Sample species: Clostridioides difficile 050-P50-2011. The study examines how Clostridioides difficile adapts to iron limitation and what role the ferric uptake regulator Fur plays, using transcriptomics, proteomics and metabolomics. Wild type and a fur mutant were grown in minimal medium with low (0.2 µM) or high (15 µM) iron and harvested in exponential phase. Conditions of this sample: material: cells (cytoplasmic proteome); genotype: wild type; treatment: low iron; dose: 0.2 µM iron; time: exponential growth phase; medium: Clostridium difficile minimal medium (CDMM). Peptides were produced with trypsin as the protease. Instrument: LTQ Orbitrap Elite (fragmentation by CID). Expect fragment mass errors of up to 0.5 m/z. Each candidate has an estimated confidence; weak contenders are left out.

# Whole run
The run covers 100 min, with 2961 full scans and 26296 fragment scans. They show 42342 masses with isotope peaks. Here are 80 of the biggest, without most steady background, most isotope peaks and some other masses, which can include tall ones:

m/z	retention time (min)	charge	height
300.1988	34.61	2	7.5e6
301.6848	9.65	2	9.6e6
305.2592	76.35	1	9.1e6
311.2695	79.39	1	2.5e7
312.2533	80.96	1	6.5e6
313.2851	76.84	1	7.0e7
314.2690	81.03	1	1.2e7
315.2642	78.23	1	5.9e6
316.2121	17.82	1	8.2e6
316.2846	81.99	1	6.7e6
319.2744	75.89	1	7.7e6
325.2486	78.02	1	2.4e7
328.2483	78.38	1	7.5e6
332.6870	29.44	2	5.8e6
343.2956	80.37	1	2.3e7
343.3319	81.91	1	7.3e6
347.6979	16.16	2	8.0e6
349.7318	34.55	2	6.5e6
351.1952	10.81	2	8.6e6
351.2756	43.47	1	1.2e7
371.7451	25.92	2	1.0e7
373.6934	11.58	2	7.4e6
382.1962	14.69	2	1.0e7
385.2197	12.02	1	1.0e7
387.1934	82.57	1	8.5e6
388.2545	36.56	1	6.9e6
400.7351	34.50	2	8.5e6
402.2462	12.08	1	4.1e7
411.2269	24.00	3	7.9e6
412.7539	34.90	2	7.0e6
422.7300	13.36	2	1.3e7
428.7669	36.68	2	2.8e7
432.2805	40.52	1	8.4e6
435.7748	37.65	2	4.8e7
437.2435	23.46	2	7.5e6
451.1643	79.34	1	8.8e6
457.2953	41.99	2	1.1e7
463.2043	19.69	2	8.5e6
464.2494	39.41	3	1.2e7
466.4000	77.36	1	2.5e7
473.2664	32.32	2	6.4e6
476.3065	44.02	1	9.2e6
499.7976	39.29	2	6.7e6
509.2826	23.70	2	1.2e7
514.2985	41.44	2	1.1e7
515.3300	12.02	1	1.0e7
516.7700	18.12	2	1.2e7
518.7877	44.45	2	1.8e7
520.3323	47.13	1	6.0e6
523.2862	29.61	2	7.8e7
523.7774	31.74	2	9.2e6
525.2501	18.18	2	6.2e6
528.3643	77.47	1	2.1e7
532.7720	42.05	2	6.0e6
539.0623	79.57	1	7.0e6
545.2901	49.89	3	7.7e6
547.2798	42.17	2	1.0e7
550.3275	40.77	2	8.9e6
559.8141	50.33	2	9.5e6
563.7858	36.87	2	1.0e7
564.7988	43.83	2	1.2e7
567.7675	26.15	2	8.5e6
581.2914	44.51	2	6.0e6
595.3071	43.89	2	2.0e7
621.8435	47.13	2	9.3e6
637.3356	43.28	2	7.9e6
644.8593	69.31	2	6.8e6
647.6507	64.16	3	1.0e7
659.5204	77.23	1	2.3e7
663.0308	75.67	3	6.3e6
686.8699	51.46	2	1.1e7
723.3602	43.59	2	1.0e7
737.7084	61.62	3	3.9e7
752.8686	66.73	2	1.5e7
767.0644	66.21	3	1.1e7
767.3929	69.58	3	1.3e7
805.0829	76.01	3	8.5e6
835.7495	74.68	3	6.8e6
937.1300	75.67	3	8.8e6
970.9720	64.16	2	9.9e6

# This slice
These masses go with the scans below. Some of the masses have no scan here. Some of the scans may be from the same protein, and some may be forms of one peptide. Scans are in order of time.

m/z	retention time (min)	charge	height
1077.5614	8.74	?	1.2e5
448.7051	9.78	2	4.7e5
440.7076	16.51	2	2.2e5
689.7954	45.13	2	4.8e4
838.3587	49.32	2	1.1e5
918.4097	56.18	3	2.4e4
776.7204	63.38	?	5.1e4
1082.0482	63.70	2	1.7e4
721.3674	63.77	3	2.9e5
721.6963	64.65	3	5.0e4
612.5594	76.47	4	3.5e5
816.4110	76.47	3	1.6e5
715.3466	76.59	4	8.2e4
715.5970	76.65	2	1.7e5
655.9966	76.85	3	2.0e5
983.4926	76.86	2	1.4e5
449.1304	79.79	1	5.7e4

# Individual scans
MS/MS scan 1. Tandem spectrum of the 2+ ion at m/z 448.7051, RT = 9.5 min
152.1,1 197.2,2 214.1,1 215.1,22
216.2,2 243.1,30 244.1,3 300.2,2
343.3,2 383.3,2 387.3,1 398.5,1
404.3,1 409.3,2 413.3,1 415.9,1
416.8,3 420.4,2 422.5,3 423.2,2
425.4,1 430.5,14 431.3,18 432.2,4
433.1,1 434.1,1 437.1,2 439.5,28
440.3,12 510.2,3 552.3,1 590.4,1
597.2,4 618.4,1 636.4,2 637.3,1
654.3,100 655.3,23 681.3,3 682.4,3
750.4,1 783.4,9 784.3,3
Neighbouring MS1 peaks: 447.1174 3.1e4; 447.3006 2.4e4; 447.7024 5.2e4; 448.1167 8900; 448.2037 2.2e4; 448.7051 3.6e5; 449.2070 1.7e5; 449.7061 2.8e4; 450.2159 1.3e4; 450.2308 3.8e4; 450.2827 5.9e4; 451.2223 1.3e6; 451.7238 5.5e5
Sequence: LEGSTM[Oxidation]DK - 0.99
Peaks accounted for: 215.1 = a2+ | 243.1 = b2+ | 300.2 = b3+ | 439.5 = parent-H2O++ | 510.2 = y4+ | 597.2 = y5+ | 654.3 = y6+ | 655.3 = y6+ M+1 | 783.4 = y7+ | 784.3 = y7+ M+1

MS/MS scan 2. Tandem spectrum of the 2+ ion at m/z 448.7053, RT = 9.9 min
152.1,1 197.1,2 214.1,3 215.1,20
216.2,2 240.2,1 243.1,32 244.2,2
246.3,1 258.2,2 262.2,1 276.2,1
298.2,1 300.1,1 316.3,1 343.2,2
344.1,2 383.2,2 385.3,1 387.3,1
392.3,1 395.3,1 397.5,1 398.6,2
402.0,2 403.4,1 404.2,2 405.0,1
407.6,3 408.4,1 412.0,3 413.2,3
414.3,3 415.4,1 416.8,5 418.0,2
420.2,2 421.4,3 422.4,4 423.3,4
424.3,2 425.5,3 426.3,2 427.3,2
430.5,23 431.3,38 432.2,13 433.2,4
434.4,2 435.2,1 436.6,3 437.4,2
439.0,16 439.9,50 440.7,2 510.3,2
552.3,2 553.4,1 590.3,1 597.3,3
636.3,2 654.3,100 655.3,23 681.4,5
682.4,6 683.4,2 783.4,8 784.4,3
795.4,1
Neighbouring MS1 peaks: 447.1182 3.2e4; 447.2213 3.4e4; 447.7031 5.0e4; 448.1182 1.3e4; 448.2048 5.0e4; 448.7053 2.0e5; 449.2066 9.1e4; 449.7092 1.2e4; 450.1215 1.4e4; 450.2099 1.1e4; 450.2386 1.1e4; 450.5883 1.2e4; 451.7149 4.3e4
The same precursor as scan 1 and at about the same time. Recurring here: that scan's b2+, y4+, y5+, y6+ and y7+.
Sequence: LEGSTM[Oxidation]DK - 0.95
Peaks accounted for: 215.1 = a2+ | 243.1 = b2+ | 439.9 = parent-H2O++ | 510.3 = y4+ | 597.3 = y5+ | 636.3 = y6-H2O+ | 654.3 = y6+ | 655.3 = y6+ M+1 | 783.4 = y7+ | 784.4 = y7+ M+1

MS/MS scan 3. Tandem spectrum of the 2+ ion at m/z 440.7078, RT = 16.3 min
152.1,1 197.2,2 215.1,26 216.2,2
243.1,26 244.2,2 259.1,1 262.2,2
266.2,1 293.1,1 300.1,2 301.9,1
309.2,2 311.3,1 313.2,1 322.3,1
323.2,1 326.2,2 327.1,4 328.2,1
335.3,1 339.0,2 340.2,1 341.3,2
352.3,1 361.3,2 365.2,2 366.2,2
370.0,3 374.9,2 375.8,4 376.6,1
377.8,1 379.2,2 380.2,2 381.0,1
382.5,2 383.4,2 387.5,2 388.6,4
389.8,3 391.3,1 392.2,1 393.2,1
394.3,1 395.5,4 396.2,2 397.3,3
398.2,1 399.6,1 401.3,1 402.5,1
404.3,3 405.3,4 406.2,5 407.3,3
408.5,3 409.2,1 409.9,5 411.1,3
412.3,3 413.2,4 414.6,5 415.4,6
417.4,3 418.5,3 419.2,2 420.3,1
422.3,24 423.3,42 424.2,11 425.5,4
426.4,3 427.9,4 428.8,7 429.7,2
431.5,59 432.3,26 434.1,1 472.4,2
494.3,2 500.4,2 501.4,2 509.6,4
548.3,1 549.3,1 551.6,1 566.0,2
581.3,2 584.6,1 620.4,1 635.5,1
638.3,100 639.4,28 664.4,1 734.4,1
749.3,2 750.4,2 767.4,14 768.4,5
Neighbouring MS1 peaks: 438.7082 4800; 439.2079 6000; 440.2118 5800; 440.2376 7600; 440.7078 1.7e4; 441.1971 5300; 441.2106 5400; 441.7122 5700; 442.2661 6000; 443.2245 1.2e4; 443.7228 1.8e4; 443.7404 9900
Against scan 1, the neutral mass is about 15.99 Da lighter. The peaks in common include scan 1's b2+. Moved by the same mass: that scan's y6+ to 638.3, y7+ to 767.4.
Sequence: LEGSTMDK - 0.99
Peaks accounted for: 215.1 = a2+ | 243.1 = b2+ | 431.5 = parent-H2O++ | 638.3 = y6+ | 639.4 = y6+ M+1 | 767.4 = y7+ | 768.4 = y7+ M+1

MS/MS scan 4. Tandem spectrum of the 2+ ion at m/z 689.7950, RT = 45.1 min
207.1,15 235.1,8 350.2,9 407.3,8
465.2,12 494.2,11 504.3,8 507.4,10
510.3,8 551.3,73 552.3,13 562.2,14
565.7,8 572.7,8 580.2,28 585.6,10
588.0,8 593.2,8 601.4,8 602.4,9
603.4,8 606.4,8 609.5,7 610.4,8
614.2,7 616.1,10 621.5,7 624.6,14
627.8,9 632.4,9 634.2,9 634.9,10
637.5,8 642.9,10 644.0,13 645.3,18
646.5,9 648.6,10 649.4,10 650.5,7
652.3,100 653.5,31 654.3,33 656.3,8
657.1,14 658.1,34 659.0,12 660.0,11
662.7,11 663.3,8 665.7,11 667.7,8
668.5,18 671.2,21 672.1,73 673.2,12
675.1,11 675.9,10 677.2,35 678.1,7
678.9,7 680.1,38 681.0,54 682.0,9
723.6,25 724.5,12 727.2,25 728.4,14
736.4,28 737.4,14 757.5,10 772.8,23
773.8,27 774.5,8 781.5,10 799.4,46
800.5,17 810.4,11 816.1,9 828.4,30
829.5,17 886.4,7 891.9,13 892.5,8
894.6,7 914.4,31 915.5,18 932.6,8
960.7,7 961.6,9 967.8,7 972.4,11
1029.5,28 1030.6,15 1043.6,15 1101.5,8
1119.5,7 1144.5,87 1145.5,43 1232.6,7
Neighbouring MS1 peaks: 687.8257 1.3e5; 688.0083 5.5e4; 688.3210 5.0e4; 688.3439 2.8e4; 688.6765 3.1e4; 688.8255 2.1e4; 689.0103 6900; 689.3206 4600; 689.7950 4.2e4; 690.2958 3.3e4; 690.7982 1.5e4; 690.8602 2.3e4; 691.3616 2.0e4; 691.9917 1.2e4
Sequence: AYDDDFTGSM[Oxidation]LK - 0.99
Peaks accounted for: 207.1 = a2+ | 235.1 = b2+ | 350.2 = b3+ | 407.3 = y3+ | 465.2 = b4+ | 494.2 = y4+ | 551.3 = y5+ | 552.3 = y5+ M+1 | 562.2 = b5-H2O+ | 572.7 = y10++ | 580.2 = b5+ | 652.3 = y6+ | 653.5 = y6+ M+1 | 654.3 = y11++ | 681.0 = parent-H2O++ | 727.2 = b6+ | 728.4 = b6+ M+1 | 799.4 = y7+ | 800.5 = y7+ M+1 | 810.4 = b7-H2O+ | 828.4 = b7+ | 829.5 = b7+ M+1 | 914.4 = y8+ | 915.5 = y8+ M+1 | 972.4 = b9+ | 1029.5 = y9+ | 1030.6 = y9+ M+1 | 1119.5 = b10+ | 1144.5 = y10+ | 1145.5 = y10+ M+1 | 1232.6 = b11+

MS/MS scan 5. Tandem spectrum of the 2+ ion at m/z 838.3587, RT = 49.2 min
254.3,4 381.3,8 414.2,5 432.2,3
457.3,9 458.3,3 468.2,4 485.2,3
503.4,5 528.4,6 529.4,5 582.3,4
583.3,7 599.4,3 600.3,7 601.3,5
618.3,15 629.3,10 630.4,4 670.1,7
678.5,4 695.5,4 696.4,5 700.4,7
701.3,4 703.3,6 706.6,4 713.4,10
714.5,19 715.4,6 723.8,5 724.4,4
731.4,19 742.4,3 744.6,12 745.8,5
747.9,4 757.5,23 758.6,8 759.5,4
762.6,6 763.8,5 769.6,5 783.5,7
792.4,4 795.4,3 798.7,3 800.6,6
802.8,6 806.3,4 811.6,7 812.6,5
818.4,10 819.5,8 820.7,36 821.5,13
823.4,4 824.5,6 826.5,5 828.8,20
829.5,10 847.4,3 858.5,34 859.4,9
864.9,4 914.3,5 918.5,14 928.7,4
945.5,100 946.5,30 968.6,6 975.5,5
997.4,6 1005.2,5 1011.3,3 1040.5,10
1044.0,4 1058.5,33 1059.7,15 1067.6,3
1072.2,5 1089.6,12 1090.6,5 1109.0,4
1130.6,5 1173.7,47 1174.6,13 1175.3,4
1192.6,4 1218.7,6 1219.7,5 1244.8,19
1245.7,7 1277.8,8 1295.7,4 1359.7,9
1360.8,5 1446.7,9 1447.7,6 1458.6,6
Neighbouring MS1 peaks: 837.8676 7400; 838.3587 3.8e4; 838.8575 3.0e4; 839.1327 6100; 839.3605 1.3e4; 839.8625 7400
Sequence: N[Deamidated]NSDADLSNDTFYAK - 0.65; else NN[Deamidated]SDADLSNDTFYAK - 0.30
The site of the modification is ambiguous.
Fragments explained for the leading candidate: 381.3 = y3+ | 414.2 = b4-H2O+ | 432.2 = b4+ | 485.2 = b5-H2O+ | 528.4 = y4+ | 600.3 = b6-H2O+ | 618.3 = b6+ | 629.3 = y5+ | 630.4 = y5+ M+1 | 703.3 = a7+ | 713.4 = b7-H2O+ | 731.4 = b7+ | 744.6 = y6+ | 818.4 = b8+ | 829.5 = parent-H2O++ | 858.5 = y7+ | 859.4 = y7+ M+1 | 945.5 = y8+ | 946.5 = y8+ M+1 | 1040.5 = y9-H2O+ | 1058.5 = y9+ | 1059.7 = y9+ M+1 | 1173.7 = y10+ | 1174.6 = y10+ M+1 | 1244.8 = y11+ | 1245.7 = y11+ M+1 | 1295.7 = b12+ | 1359.7 = y12+ | 1360.8 = y12+ M+1 | 1446.7 = y13+ | 1447.7 = y13+ M+1 | 1458.6 = b13+

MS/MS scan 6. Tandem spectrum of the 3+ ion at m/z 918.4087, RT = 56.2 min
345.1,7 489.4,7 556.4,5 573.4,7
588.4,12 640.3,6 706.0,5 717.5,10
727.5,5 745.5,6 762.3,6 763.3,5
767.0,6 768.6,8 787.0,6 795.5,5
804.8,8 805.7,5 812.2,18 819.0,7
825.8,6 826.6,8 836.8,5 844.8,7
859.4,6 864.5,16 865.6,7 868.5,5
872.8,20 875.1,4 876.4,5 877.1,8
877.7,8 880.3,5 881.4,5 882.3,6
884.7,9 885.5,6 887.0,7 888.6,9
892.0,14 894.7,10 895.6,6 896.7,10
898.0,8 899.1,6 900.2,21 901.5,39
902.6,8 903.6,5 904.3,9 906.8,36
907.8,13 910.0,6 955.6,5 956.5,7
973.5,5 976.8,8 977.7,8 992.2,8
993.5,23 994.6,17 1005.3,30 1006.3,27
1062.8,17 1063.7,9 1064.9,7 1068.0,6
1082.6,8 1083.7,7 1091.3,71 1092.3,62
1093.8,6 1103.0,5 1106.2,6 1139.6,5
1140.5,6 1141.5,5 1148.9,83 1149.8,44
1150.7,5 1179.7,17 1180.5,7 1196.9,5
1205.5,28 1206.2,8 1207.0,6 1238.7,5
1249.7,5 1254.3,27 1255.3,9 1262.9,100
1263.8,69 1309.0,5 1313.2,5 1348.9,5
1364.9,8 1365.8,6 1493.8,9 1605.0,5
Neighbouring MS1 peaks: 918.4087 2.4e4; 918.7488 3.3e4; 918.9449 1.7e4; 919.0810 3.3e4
Sequence: TQDLDGN[Deamidated]GTVDDNEFNLTKNDMAPK - 0.60; else TQDLDGNGTVDDNEFN[Deamidated]LTKNDMAPK - 0.15; else TQDLDGNGTVDDNEFNLTKN[Deamidated]DMAPK - 0.15; else TQDLDGNGTVDDN[Deamidated]EFNLTKNDMAPK - 0.10
The site of the modification is ambiguous.
Fragments explained for the leading candidate: 345.1 = b3+ | 573.4 = b5+ | 745.5 = b7+ | 812.2 = b15++ | 819.0 = y14++ | 876.4 = y15++ | 904.3 = y8+ | 1005.3 = y18++ | 1062.8 = y19++ | 1091.3 = y20++ | 1148.9 = y21++ | 1205.5 = y22++ | 1262.9 = y23++

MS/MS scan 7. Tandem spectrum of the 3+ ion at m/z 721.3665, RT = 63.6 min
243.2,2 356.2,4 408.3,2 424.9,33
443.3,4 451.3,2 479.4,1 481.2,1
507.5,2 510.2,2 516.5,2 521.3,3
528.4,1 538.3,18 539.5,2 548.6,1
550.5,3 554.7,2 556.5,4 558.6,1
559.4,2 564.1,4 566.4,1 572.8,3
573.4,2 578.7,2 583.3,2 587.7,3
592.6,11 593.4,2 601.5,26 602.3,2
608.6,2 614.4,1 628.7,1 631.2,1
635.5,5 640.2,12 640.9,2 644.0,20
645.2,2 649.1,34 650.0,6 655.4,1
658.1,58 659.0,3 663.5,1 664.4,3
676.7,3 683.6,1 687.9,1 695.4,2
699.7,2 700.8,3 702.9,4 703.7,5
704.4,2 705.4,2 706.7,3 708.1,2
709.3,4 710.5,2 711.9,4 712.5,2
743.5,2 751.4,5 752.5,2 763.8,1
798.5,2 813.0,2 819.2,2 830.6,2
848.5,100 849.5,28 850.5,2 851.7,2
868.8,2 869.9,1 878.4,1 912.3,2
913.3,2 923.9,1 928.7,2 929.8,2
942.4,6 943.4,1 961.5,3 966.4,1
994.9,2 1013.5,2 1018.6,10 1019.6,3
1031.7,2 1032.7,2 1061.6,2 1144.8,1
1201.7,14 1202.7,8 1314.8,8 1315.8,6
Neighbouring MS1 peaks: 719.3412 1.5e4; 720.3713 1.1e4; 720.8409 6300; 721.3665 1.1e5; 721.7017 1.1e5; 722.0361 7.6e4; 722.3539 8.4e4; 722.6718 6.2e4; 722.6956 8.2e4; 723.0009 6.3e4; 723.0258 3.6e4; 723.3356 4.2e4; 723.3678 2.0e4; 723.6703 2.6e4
Sequence: IYEHVTSNSLGIPSNVFER - 0.99
Peaks accounted for: 424.9 = y7++ | 516.5 = b9++ | 550.5 = y4+ | 572.8 = b10++ | 592.6 = b11-H2O++ or b11-NH3++ | 601.5 = b11++ | 649.1 = b12-H2O++ | 658.1 = b12++ | 664.4 = y5+ | 751.4 = y6+ | 752.5 = y6+ M+1 | 848.5 = y7+ | 849.5 = y7+ M+1 | 961.5 = y8+ | 1018.6 = y9+ | 1019.6 = y9+ M+1 | 1201.7 = b11+ | 1202.7 = b11+ M+1 | 1314.8 = b12+ | 1315.8 = b12+ M+1

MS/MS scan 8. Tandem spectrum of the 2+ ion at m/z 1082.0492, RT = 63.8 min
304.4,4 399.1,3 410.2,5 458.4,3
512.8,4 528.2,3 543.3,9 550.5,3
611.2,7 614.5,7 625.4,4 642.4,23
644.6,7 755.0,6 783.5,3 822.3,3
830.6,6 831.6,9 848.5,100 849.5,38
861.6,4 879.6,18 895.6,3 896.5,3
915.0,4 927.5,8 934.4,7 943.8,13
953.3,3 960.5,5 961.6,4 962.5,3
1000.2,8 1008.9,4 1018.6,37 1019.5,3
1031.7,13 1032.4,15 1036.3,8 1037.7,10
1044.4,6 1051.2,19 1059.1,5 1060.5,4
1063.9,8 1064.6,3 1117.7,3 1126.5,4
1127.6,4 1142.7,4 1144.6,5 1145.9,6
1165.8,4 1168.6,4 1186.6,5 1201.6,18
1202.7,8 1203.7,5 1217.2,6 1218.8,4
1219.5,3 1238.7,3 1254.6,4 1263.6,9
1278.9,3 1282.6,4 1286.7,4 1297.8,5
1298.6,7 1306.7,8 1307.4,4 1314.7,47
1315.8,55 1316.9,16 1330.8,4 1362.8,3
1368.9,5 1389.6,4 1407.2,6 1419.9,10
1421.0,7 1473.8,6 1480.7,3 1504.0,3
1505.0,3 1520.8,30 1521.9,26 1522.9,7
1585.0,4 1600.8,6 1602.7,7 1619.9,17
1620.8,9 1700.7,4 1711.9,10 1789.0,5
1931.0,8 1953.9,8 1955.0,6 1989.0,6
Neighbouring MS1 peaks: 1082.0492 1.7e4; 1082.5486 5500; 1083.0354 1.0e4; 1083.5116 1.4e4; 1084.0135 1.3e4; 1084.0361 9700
Sequence: IYEHVTSNSLGIPSNVFER as its M+1 isotope - 0.99
Peaks accounted for: 304.4 = y2+ | 543.3 = b4+ | 550.5 = y4+ | 614.5 = a5+ | 642.4 = b5+ | 831.6 = y7-NH3+ | 848.5 = y7+ | 849.5 = y7+ M+1 | 927.5 = b8-NH3+ | 943.8 = y17++ | 961.6 = y8+ | 1018.6 = y9+ | 1019.5 = y9+ M+1 | 1031.7 = b9+ | 1144.6 = b10+ | 1201.6 = b11+ | 1202.7 = b11+ M+1 | 1218.8 = y11+ | 1286.7 = a12+ | 1314.7 = b12+ | 1315.8 = y12-NH3+ | 1316.9 = y12-NH3+ M+1 | 1419.9 = y13+ | 1421.0 = y13+ M+1 | 1520.8 = y14+ | 1521.9 = y14+ M+1 | 1619.9 = y15+ | 1620.8 = y15+ M+1 | 1711.9 = b16+

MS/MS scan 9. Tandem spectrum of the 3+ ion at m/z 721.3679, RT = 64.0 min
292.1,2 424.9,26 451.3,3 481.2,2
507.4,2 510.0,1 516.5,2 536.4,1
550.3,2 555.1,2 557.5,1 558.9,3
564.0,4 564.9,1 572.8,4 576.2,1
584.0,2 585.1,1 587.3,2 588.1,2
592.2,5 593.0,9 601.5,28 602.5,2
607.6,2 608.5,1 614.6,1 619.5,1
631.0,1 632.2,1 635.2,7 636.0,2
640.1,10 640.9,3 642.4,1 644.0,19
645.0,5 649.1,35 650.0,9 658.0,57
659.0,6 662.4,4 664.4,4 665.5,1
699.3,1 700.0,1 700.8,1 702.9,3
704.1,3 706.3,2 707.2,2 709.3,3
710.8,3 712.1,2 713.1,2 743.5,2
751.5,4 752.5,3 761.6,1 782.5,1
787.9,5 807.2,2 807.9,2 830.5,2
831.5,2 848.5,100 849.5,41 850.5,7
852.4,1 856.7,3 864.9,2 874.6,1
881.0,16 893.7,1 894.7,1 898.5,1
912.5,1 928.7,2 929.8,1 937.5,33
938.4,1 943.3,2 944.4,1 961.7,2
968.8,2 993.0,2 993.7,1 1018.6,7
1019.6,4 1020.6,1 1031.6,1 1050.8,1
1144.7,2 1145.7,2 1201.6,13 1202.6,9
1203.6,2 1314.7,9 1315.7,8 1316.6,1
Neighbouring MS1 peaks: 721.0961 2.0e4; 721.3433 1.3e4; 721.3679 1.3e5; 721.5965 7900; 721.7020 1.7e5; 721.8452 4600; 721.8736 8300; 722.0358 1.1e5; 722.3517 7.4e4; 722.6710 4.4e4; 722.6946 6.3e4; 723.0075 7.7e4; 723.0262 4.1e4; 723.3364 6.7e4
Same precursor as scan 7 and at about the same time. The peaks in common include that scan's b12+, b12++, y4+, y5+, y6+, y7+, y7++ and y9+.
Sequence: IYEHVTSNSLGIPSNVFER - 0.99
Peaks accounted for: 424.9 = y7++ | 451.3 = y3+ | 516.5 = b9++ | 550.3 = y4+ | 572.8 = b10++ | 601.5 = b11++ | 649.1 = b12-H2O++ | 658.0 = b12++ | 664.4 = y5+ | 665.5 = y5+ M+1 | 751.5 = y6+ | 848.5 = y7+ | 849.5 = y7+ M+1 | 856.7 = b16++ | 1018.6 = y9+ | 1019.6 = y9+ M+1 | 1201.6 = b11+ | 1202.6 = b11+ M+1 | 1314.7 = b12+

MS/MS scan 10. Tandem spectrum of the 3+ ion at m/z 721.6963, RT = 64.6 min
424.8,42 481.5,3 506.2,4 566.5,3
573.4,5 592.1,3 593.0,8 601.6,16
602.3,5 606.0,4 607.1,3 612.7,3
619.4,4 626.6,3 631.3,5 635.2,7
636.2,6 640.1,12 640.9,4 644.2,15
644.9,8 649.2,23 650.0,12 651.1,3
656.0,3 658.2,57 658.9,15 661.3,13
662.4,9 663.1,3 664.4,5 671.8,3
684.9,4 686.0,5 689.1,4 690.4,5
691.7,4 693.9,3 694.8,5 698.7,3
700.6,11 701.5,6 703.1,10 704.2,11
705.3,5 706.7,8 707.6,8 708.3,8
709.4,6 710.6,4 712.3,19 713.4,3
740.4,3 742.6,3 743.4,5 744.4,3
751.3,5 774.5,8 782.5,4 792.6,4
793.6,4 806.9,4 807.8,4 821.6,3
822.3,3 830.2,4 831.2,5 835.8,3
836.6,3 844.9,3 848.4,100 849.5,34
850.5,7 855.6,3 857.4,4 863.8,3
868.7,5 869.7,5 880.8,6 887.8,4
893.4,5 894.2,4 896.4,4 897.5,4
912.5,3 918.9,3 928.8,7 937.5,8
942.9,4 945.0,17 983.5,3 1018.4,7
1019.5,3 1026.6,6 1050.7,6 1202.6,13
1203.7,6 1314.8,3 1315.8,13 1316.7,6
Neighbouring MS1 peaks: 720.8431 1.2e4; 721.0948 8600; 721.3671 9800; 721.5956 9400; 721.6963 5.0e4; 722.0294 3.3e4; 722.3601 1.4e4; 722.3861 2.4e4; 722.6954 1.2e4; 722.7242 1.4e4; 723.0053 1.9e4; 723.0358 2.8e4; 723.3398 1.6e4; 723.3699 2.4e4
Against scan 9, this peptide measures about 0.99 Da heavier. Shared peaks include that scan's b12++, y5+, y6+, y7+ and y7++.
Sequence: IYEHVTSN[Deamidated]SLGIPSNVFER - 0.90
Peaks accounted for: 424.8 = y7++ | 658.2 = b12++ | 664.4 = y5+ | 743.4 = b6+ | 744.4 = b6+ M+1 | 751.3 = y6+ | 848.4 = y7+ | 849.5 = y7+ M+1 | 1202.6 = b11+ | 1203.7 = b11+ M+1 | 1315.8 = b12+ | 1316.7 = b12+ M+1

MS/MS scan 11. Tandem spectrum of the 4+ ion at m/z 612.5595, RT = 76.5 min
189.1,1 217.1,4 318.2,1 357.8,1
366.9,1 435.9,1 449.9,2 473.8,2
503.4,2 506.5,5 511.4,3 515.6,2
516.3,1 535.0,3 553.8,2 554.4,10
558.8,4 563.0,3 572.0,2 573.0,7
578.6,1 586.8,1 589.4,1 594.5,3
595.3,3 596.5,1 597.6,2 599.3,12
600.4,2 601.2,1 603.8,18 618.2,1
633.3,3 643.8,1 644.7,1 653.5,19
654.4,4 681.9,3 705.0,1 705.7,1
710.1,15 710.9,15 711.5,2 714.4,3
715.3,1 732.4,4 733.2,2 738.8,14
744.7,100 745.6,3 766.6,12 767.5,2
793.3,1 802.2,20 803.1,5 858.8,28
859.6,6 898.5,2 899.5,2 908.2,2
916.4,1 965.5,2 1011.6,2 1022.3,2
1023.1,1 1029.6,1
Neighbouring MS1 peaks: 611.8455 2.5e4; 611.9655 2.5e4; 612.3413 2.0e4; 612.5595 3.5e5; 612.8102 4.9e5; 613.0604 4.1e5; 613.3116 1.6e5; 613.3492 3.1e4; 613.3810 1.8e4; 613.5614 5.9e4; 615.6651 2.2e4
Sequence: SETSNNVLALLAQTFDDKTHSR - 0.99
Peaks accounted for: 217.1 = b2+ | 511.4 = y13+++ | 563.0 = b11-H2O++ | 633.3 = b6+ | 653.5 = y11++ | 681.9 = y18+++ | 710.1 = y12++ | 710.9 = y19+++ | 714.4 = b7-H2O+ | 715.3 = b7-H2O+ M+1 | 732.4 = b7+ | 738.8 = y20-H2O+++ or y20-NH3+++ | 744.7 = y20+++ | 766.6 = y13++ | 802.2 = y14++ | 858.8 = y15++ | 898.5 = b9-H2O+ | 1011.6 = b10-H2O+ | 1022.3 = y18++

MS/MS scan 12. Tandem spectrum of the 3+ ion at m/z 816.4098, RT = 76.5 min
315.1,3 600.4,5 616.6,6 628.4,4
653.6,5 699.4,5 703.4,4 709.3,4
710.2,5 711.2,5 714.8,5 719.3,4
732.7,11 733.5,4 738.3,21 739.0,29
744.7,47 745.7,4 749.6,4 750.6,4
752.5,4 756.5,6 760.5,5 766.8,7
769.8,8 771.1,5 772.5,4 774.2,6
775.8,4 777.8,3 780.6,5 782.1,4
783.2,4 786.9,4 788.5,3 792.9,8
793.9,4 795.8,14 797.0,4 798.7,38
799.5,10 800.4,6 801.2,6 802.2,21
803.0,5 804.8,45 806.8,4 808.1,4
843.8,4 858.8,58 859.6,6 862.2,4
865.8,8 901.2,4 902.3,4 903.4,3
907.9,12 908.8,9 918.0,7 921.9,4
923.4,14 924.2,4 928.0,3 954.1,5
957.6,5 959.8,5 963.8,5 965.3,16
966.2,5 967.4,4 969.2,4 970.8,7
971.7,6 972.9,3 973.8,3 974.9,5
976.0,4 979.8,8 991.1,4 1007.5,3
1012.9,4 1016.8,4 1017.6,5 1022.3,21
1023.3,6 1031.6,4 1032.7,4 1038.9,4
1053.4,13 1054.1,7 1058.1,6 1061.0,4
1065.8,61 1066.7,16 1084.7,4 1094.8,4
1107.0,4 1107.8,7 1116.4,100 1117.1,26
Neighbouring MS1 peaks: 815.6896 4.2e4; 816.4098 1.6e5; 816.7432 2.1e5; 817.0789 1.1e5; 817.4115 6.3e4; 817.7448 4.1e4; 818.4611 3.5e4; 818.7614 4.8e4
The same neutral mass as scan 11, at another charge and at about the same time. Recurring here: that scan's y14++, y15++, y18++ and y20+++.
Sequence: SETSNNVLALLAQTFDDKTHSR - 0.99
Peaks accounted for: 628.4 = y5+ | 744.7 = y20+++ | 792.9 = y14-H2O++ | 795.8 = b15++ | 802.2 = y14++ | 858.8 = y15++ | 907.9 = y16++ | 965.3 = y17++ | 1022.3 = y18++ | 1065.8 = y19++ | 1116.4 = y20++

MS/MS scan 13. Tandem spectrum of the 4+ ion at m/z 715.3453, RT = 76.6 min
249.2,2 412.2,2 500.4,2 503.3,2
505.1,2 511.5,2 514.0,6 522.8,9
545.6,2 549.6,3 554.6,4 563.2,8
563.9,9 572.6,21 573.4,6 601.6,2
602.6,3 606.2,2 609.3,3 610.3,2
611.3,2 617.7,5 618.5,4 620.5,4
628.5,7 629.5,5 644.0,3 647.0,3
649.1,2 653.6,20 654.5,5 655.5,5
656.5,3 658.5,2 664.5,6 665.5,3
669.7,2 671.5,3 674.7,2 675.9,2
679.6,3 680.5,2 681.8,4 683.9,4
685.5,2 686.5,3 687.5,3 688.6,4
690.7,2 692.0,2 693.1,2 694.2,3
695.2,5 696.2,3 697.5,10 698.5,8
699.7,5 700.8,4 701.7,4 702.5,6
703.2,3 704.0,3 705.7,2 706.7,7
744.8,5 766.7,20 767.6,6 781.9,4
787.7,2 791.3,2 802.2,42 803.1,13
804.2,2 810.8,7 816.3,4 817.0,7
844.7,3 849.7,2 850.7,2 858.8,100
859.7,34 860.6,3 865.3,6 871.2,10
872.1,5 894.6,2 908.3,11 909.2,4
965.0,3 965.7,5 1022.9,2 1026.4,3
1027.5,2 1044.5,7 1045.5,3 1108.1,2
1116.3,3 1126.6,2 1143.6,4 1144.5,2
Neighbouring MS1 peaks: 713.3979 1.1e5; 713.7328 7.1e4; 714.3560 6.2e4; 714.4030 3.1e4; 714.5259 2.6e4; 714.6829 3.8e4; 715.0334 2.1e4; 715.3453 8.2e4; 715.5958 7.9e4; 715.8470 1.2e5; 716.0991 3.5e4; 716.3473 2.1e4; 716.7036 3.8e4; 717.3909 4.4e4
Against scan 11, the neutral mass is about 411.14 Da heavier. Recurring here: that scan's y11++, y13++ and y14++. Shifted by that mass: that scan's b6+ to 1044.5 (b9+ here), b7+ to 1143.6 (b10+ here).
Sequence: M[Oxidation]TYSETSNNVLALLAQTFDDKTHSR - 0.99
Peaks accounted for: 412.2 = b3+ | 500.4 = y4+ | 522.8 = b9++ | 572.6 = b10++ | 653.6 = y11++ | 766.7 = y13++ | 802.2 = y14++ | 858.8 = y15++ or y7+ | 871.2 = y23+++ | 908.3 = y16++ | 1044.5 = b9+ | 1045.5 = b9+ M+1 | 1143.6 = b10+ | 1144.5 = b10+ M+1

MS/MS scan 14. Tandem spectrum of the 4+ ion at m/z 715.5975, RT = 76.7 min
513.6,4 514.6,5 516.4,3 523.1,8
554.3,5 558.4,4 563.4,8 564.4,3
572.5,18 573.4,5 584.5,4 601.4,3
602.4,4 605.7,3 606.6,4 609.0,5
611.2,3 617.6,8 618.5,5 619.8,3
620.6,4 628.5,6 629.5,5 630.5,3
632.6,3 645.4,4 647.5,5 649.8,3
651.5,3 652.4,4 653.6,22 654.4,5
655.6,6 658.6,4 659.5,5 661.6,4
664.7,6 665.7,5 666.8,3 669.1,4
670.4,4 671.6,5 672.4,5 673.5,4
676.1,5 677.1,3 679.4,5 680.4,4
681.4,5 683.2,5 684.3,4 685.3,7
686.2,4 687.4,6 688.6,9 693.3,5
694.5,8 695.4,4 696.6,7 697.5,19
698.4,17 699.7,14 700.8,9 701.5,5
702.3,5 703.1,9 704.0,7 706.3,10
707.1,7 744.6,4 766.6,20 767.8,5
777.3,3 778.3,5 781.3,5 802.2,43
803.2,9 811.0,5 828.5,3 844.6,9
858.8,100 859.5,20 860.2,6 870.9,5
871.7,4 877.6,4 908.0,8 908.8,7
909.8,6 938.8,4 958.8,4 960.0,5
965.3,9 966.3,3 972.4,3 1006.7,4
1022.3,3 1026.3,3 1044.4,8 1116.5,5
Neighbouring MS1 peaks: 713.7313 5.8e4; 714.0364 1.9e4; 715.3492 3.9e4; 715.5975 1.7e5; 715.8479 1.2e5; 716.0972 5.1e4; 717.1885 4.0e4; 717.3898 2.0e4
Sequence: M[Oxidation]TYSETSNNVLALLAQTFDDKTHSR as its M+1 isotope - 0.70
Peaks accounted for: 653.6 = y11++ | 766.6 = y13++ | 802.2 = y14++ | 858.8 = y15++ | 908.0 = y16++ | 965.3 = y17++ | 1044.4 = b9+

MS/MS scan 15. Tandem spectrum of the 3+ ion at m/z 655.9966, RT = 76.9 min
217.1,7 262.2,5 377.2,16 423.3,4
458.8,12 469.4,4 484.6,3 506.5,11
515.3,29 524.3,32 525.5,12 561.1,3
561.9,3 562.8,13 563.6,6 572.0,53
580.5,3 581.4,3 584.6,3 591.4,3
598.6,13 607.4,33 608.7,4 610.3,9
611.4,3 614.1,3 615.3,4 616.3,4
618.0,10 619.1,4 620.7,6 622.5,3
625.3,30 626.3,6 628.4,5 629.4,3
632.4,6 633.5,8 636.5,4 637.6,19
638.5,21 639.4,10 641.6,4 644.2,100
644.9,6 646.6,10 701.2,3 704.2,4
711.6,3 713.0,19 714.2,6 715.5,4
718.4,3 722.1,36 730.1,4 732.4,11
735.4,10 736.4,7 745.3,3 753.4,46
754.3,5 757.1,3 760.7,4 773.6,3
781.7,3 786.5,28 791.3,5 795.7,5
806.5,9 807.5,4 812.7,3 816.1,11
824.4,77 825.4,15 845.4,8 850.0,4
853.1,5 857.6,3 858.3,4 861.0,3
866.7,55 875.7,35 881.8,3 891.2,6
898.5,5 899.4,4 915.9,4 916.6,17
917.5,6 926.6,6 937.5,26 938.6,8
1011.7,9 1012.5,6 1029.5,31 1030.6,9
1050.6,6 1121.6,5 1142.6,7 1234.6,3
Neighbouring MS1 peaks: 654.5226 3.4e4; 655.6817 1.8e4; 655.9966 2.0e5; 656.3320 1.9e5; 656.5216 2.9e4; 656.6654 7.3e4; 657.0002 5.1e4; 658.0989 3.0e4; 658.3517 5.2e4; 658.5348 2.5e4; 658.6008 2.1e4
Compared with scan 11, the neutral mass is about 481.24 Da lighter. The peaks in common include that scan's b2+ and b7+. Moved by the same mass, divided by the ion's charge: that scan's y15++ to 618.0 (y11++ here).
Sequence: SETSNNVLALLAQTFDDK - 0.99
Peaks accounted for: 217.1 = b2+ | 262.2 = y2+ | 377.2 = y3+ | 458.8 = b9++ | 506.5 = b10-H2O++ | 515.3 = b10++ | 524.3 = y4+ | 562.8 = b11-H2O++ | 572.0 = b11++ | 598.6 = b12-H2O++ | 607.4 = b12++ | 615.3 = b6-H2O+ | 618.0 = y11++ | 625.3 = y5+ | 626.3 = y5+ M+1 | 713.0 = b14-H2O++ | 722.1 = b14++ | 732.4 = b7+ | 735.4 = y6-H2O+ | 753.4 = y6+ | 754.3 = y6+ M+1 | 786.5 = b15-H2O++ | 806.5 = y7-H2O+ | 807.5 = y7-H2O+ M+1 | 816.1 = y15-H2O++ | 824.4 = y7+ | 825.4 = y7+ M+1 | 845.4 = b8+ | 866.7 = y16-H2O++ | 875.7 = y16++ | 916.6 = b9+ | 917.5 = b9+ M+1 | 937.5 = y8+ | 938.6 = y8+ M+1 | 1029.5 = b10+ | 1030.6 = b10+ M+1 | 1050.6 = y9+ | 1121.6 = y10+ | 1142.6 = b11+ | 1234.6 = y11+

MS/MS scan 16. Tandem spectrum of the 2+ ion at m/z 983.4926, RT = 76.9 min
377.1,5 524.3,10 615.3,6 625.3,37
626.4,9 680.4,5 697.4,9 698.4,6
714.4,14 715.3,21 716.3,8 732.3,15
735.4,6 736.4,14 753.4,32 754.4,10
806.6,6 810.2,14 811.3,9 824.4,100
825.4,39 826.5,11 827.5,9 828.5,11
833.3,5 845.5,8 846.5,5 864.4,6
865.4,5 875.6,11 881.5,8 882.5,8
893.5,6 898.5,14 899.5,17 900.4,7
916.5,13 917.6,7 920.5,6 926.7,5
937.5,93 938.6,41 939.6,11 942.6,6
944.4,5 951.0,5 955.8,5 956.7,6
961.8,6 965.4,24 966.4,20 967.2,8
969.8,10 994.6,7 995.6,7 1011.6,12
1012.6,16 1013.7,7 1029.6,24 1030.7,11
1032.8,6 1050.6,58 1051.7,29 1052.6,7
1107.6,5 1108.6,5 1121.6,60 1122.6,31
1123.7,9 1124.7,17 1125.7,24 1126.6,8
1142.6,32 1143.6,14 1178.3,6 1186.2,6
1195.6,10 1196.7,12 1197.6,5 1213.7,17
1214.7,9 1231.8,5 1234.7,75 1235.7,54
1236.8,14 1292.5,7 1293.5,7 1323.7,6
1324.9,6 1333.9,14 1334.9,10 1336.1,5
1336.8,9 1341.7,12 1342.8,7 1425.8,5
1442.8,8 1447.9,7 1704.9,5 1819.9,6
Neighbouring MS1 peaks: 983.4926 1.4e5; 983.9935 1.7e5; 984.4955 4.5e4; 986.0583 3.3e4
Same neutral mass as scan 15, in a different charge state and at about the same time. The peaks in common include scan 15's y5+, y6+, y7+, y8+, y9+, y10+, y11+ and y16++.
Sequence: SETSNNVLALLAQTFDDK - 0.99
Peaks accounted for: 524.3 = y4+ | 615.3 = b6-H2O+ | 625.3 = y5+ | 626.4 = y5+ M+1 | 714.4 = b7-H2O+ | 715.3 = b7-NH3+ | 716.3 = b7-NH3+ M+1 | 732.3 = b7+ | 735.4 = y6-H2O+ | 736.4 = y6-NH3+ | 753.4 = y6+ | 754.4 = y6+ M+1 | 824.4 = y7+ | 825.4 = y7+ M+1 | 828.5 = b8-NH3+ | 845.5 = b8+ | 846.5 = b8+ M+1 | 875.6 = y16++ | 898.5 = b9-H2O+ | 899.5 = b9-NH3+ | 900.4 = b9-NH3+ M+1 | 916.5 = b9+ | 917.6 = b9+ M+1 | 920.5 = y8-NH3+ | 937.5 = y8+ | 938.6 = y8+ M+1 | 1011.6 = b10-H2O+ | 1012.6 = b10-NH3+ | 1013.7 = b10-NH3+ M+1 | 1029.6 = b10+ | 1030.7 = b10+ M+1 | 1050.6 = y9+ | 1051.7 = y9+ M+1 | 1121.6 = y10+ | 1122.6 = y10+ M+1 | 1124.7 = b11-H2O+ | 1142.6 = b11+ | 1143.6 = b11+ M+1 | 1195.6 = b12-H2O+ | 1196.7 = b12-NH3+ | 1197.6 = b12-NH3+ M+1 | 1213.7 = b12+ | 1214.7 = b12+ M+1 | 1234.7 = y11+ | 1235.7 = y11+ M+1 | 1323.7 = b13-H2O+ | 1324.9 = b13-H2O+ M+1 | 1333.9 = y12+ | 1334.9 = y12+ M+1 | 1341.7 = b13+ | 1342.8 = b13+ M+1 | 1425.8 = b14-NH3+ | 1442.8 = b14+ | 1447.9 = y13+ | 1704.9 = b16+ | 1819.9 = b17+

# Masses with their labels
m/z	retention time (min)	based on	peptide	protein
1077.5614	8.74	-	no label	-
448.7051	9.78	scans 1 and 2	LEGSTM[Oxidation]DK	Calcium-binding adhesion protein (Q183N3)
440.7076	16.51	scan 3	LEGSTMDK	Calcium-binding adhesion protein (Q183N3)
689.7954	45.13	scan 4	AYDDDFTGSM[Oxidation]LK	Calcium-binding adhesion protein (Q183N3)
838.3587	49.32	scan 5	N[Deamidated]NSDADLSNDTFYAK (site uncertain)	Calcium-binding adhesion protein (Q183N3)
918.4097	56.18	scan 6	TQDLDGN[Deamidated]GTVDDNEFNLTKNDMAPK (site uncertain)	Calcium-binding adhesion protein (Q183N3)
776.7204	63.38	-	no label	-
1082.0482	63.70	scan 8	IYEHVTSNSLGIPSNVFER as its M+1 isotope	Calcium-binding adhesion protein (Q183N3)
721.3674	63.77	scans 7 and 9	IYEHVTSNSLGIPSNVFER	Calcium-binding adhesion protein (Q183N3)
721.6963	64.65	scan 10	IYEHVTSN[Deamidated]SLGIPSNVFER	Calcium-binding adhesion protein (Q183N3)
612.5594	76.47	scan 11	SETSNNVLALLAQTFDDKTHSR	Calcium-binding adhesion protein (Q183N3)
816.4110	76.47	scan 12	SETSNNVLALLAQTFDDKTHSR	Calcium-binding adhesion protein (Q183N3)
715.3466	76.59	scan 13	M[Oxidation]TYSETSNNVLALLAQTFDDKTHSR	Calcium-binding adhesion protein (Q183N3)
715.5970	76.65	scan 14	M[Oxidation]TYSETSNNVLALLAQTFDDKTHSR as its M+1 isotope (uncertain)	Calcium-binding adhesion protein (Q183N3), if the peptide is right
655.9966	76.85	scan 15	SETSNNVLALLAQTFDDK	Calcium-binding adhesion protein (Q183N3)
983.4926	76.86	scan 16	SETSNNVLALLAQTFDDK	Calcium-binding adhesion protein (Q183N3)
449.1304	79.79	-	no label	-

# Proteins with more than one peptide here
- Scans 1, 2, 3, 4, 5, 6, 7, 8, 9, 10, 11, 12, 13, 15 and 16: 8 peptides of Calcium-binding adhesion protein (CD630_27970, Q183N3). These scans cover residues 1215-1239, 1309-1360 and 1370-1396 of its 1987 residues. Scan 14 may belong here too.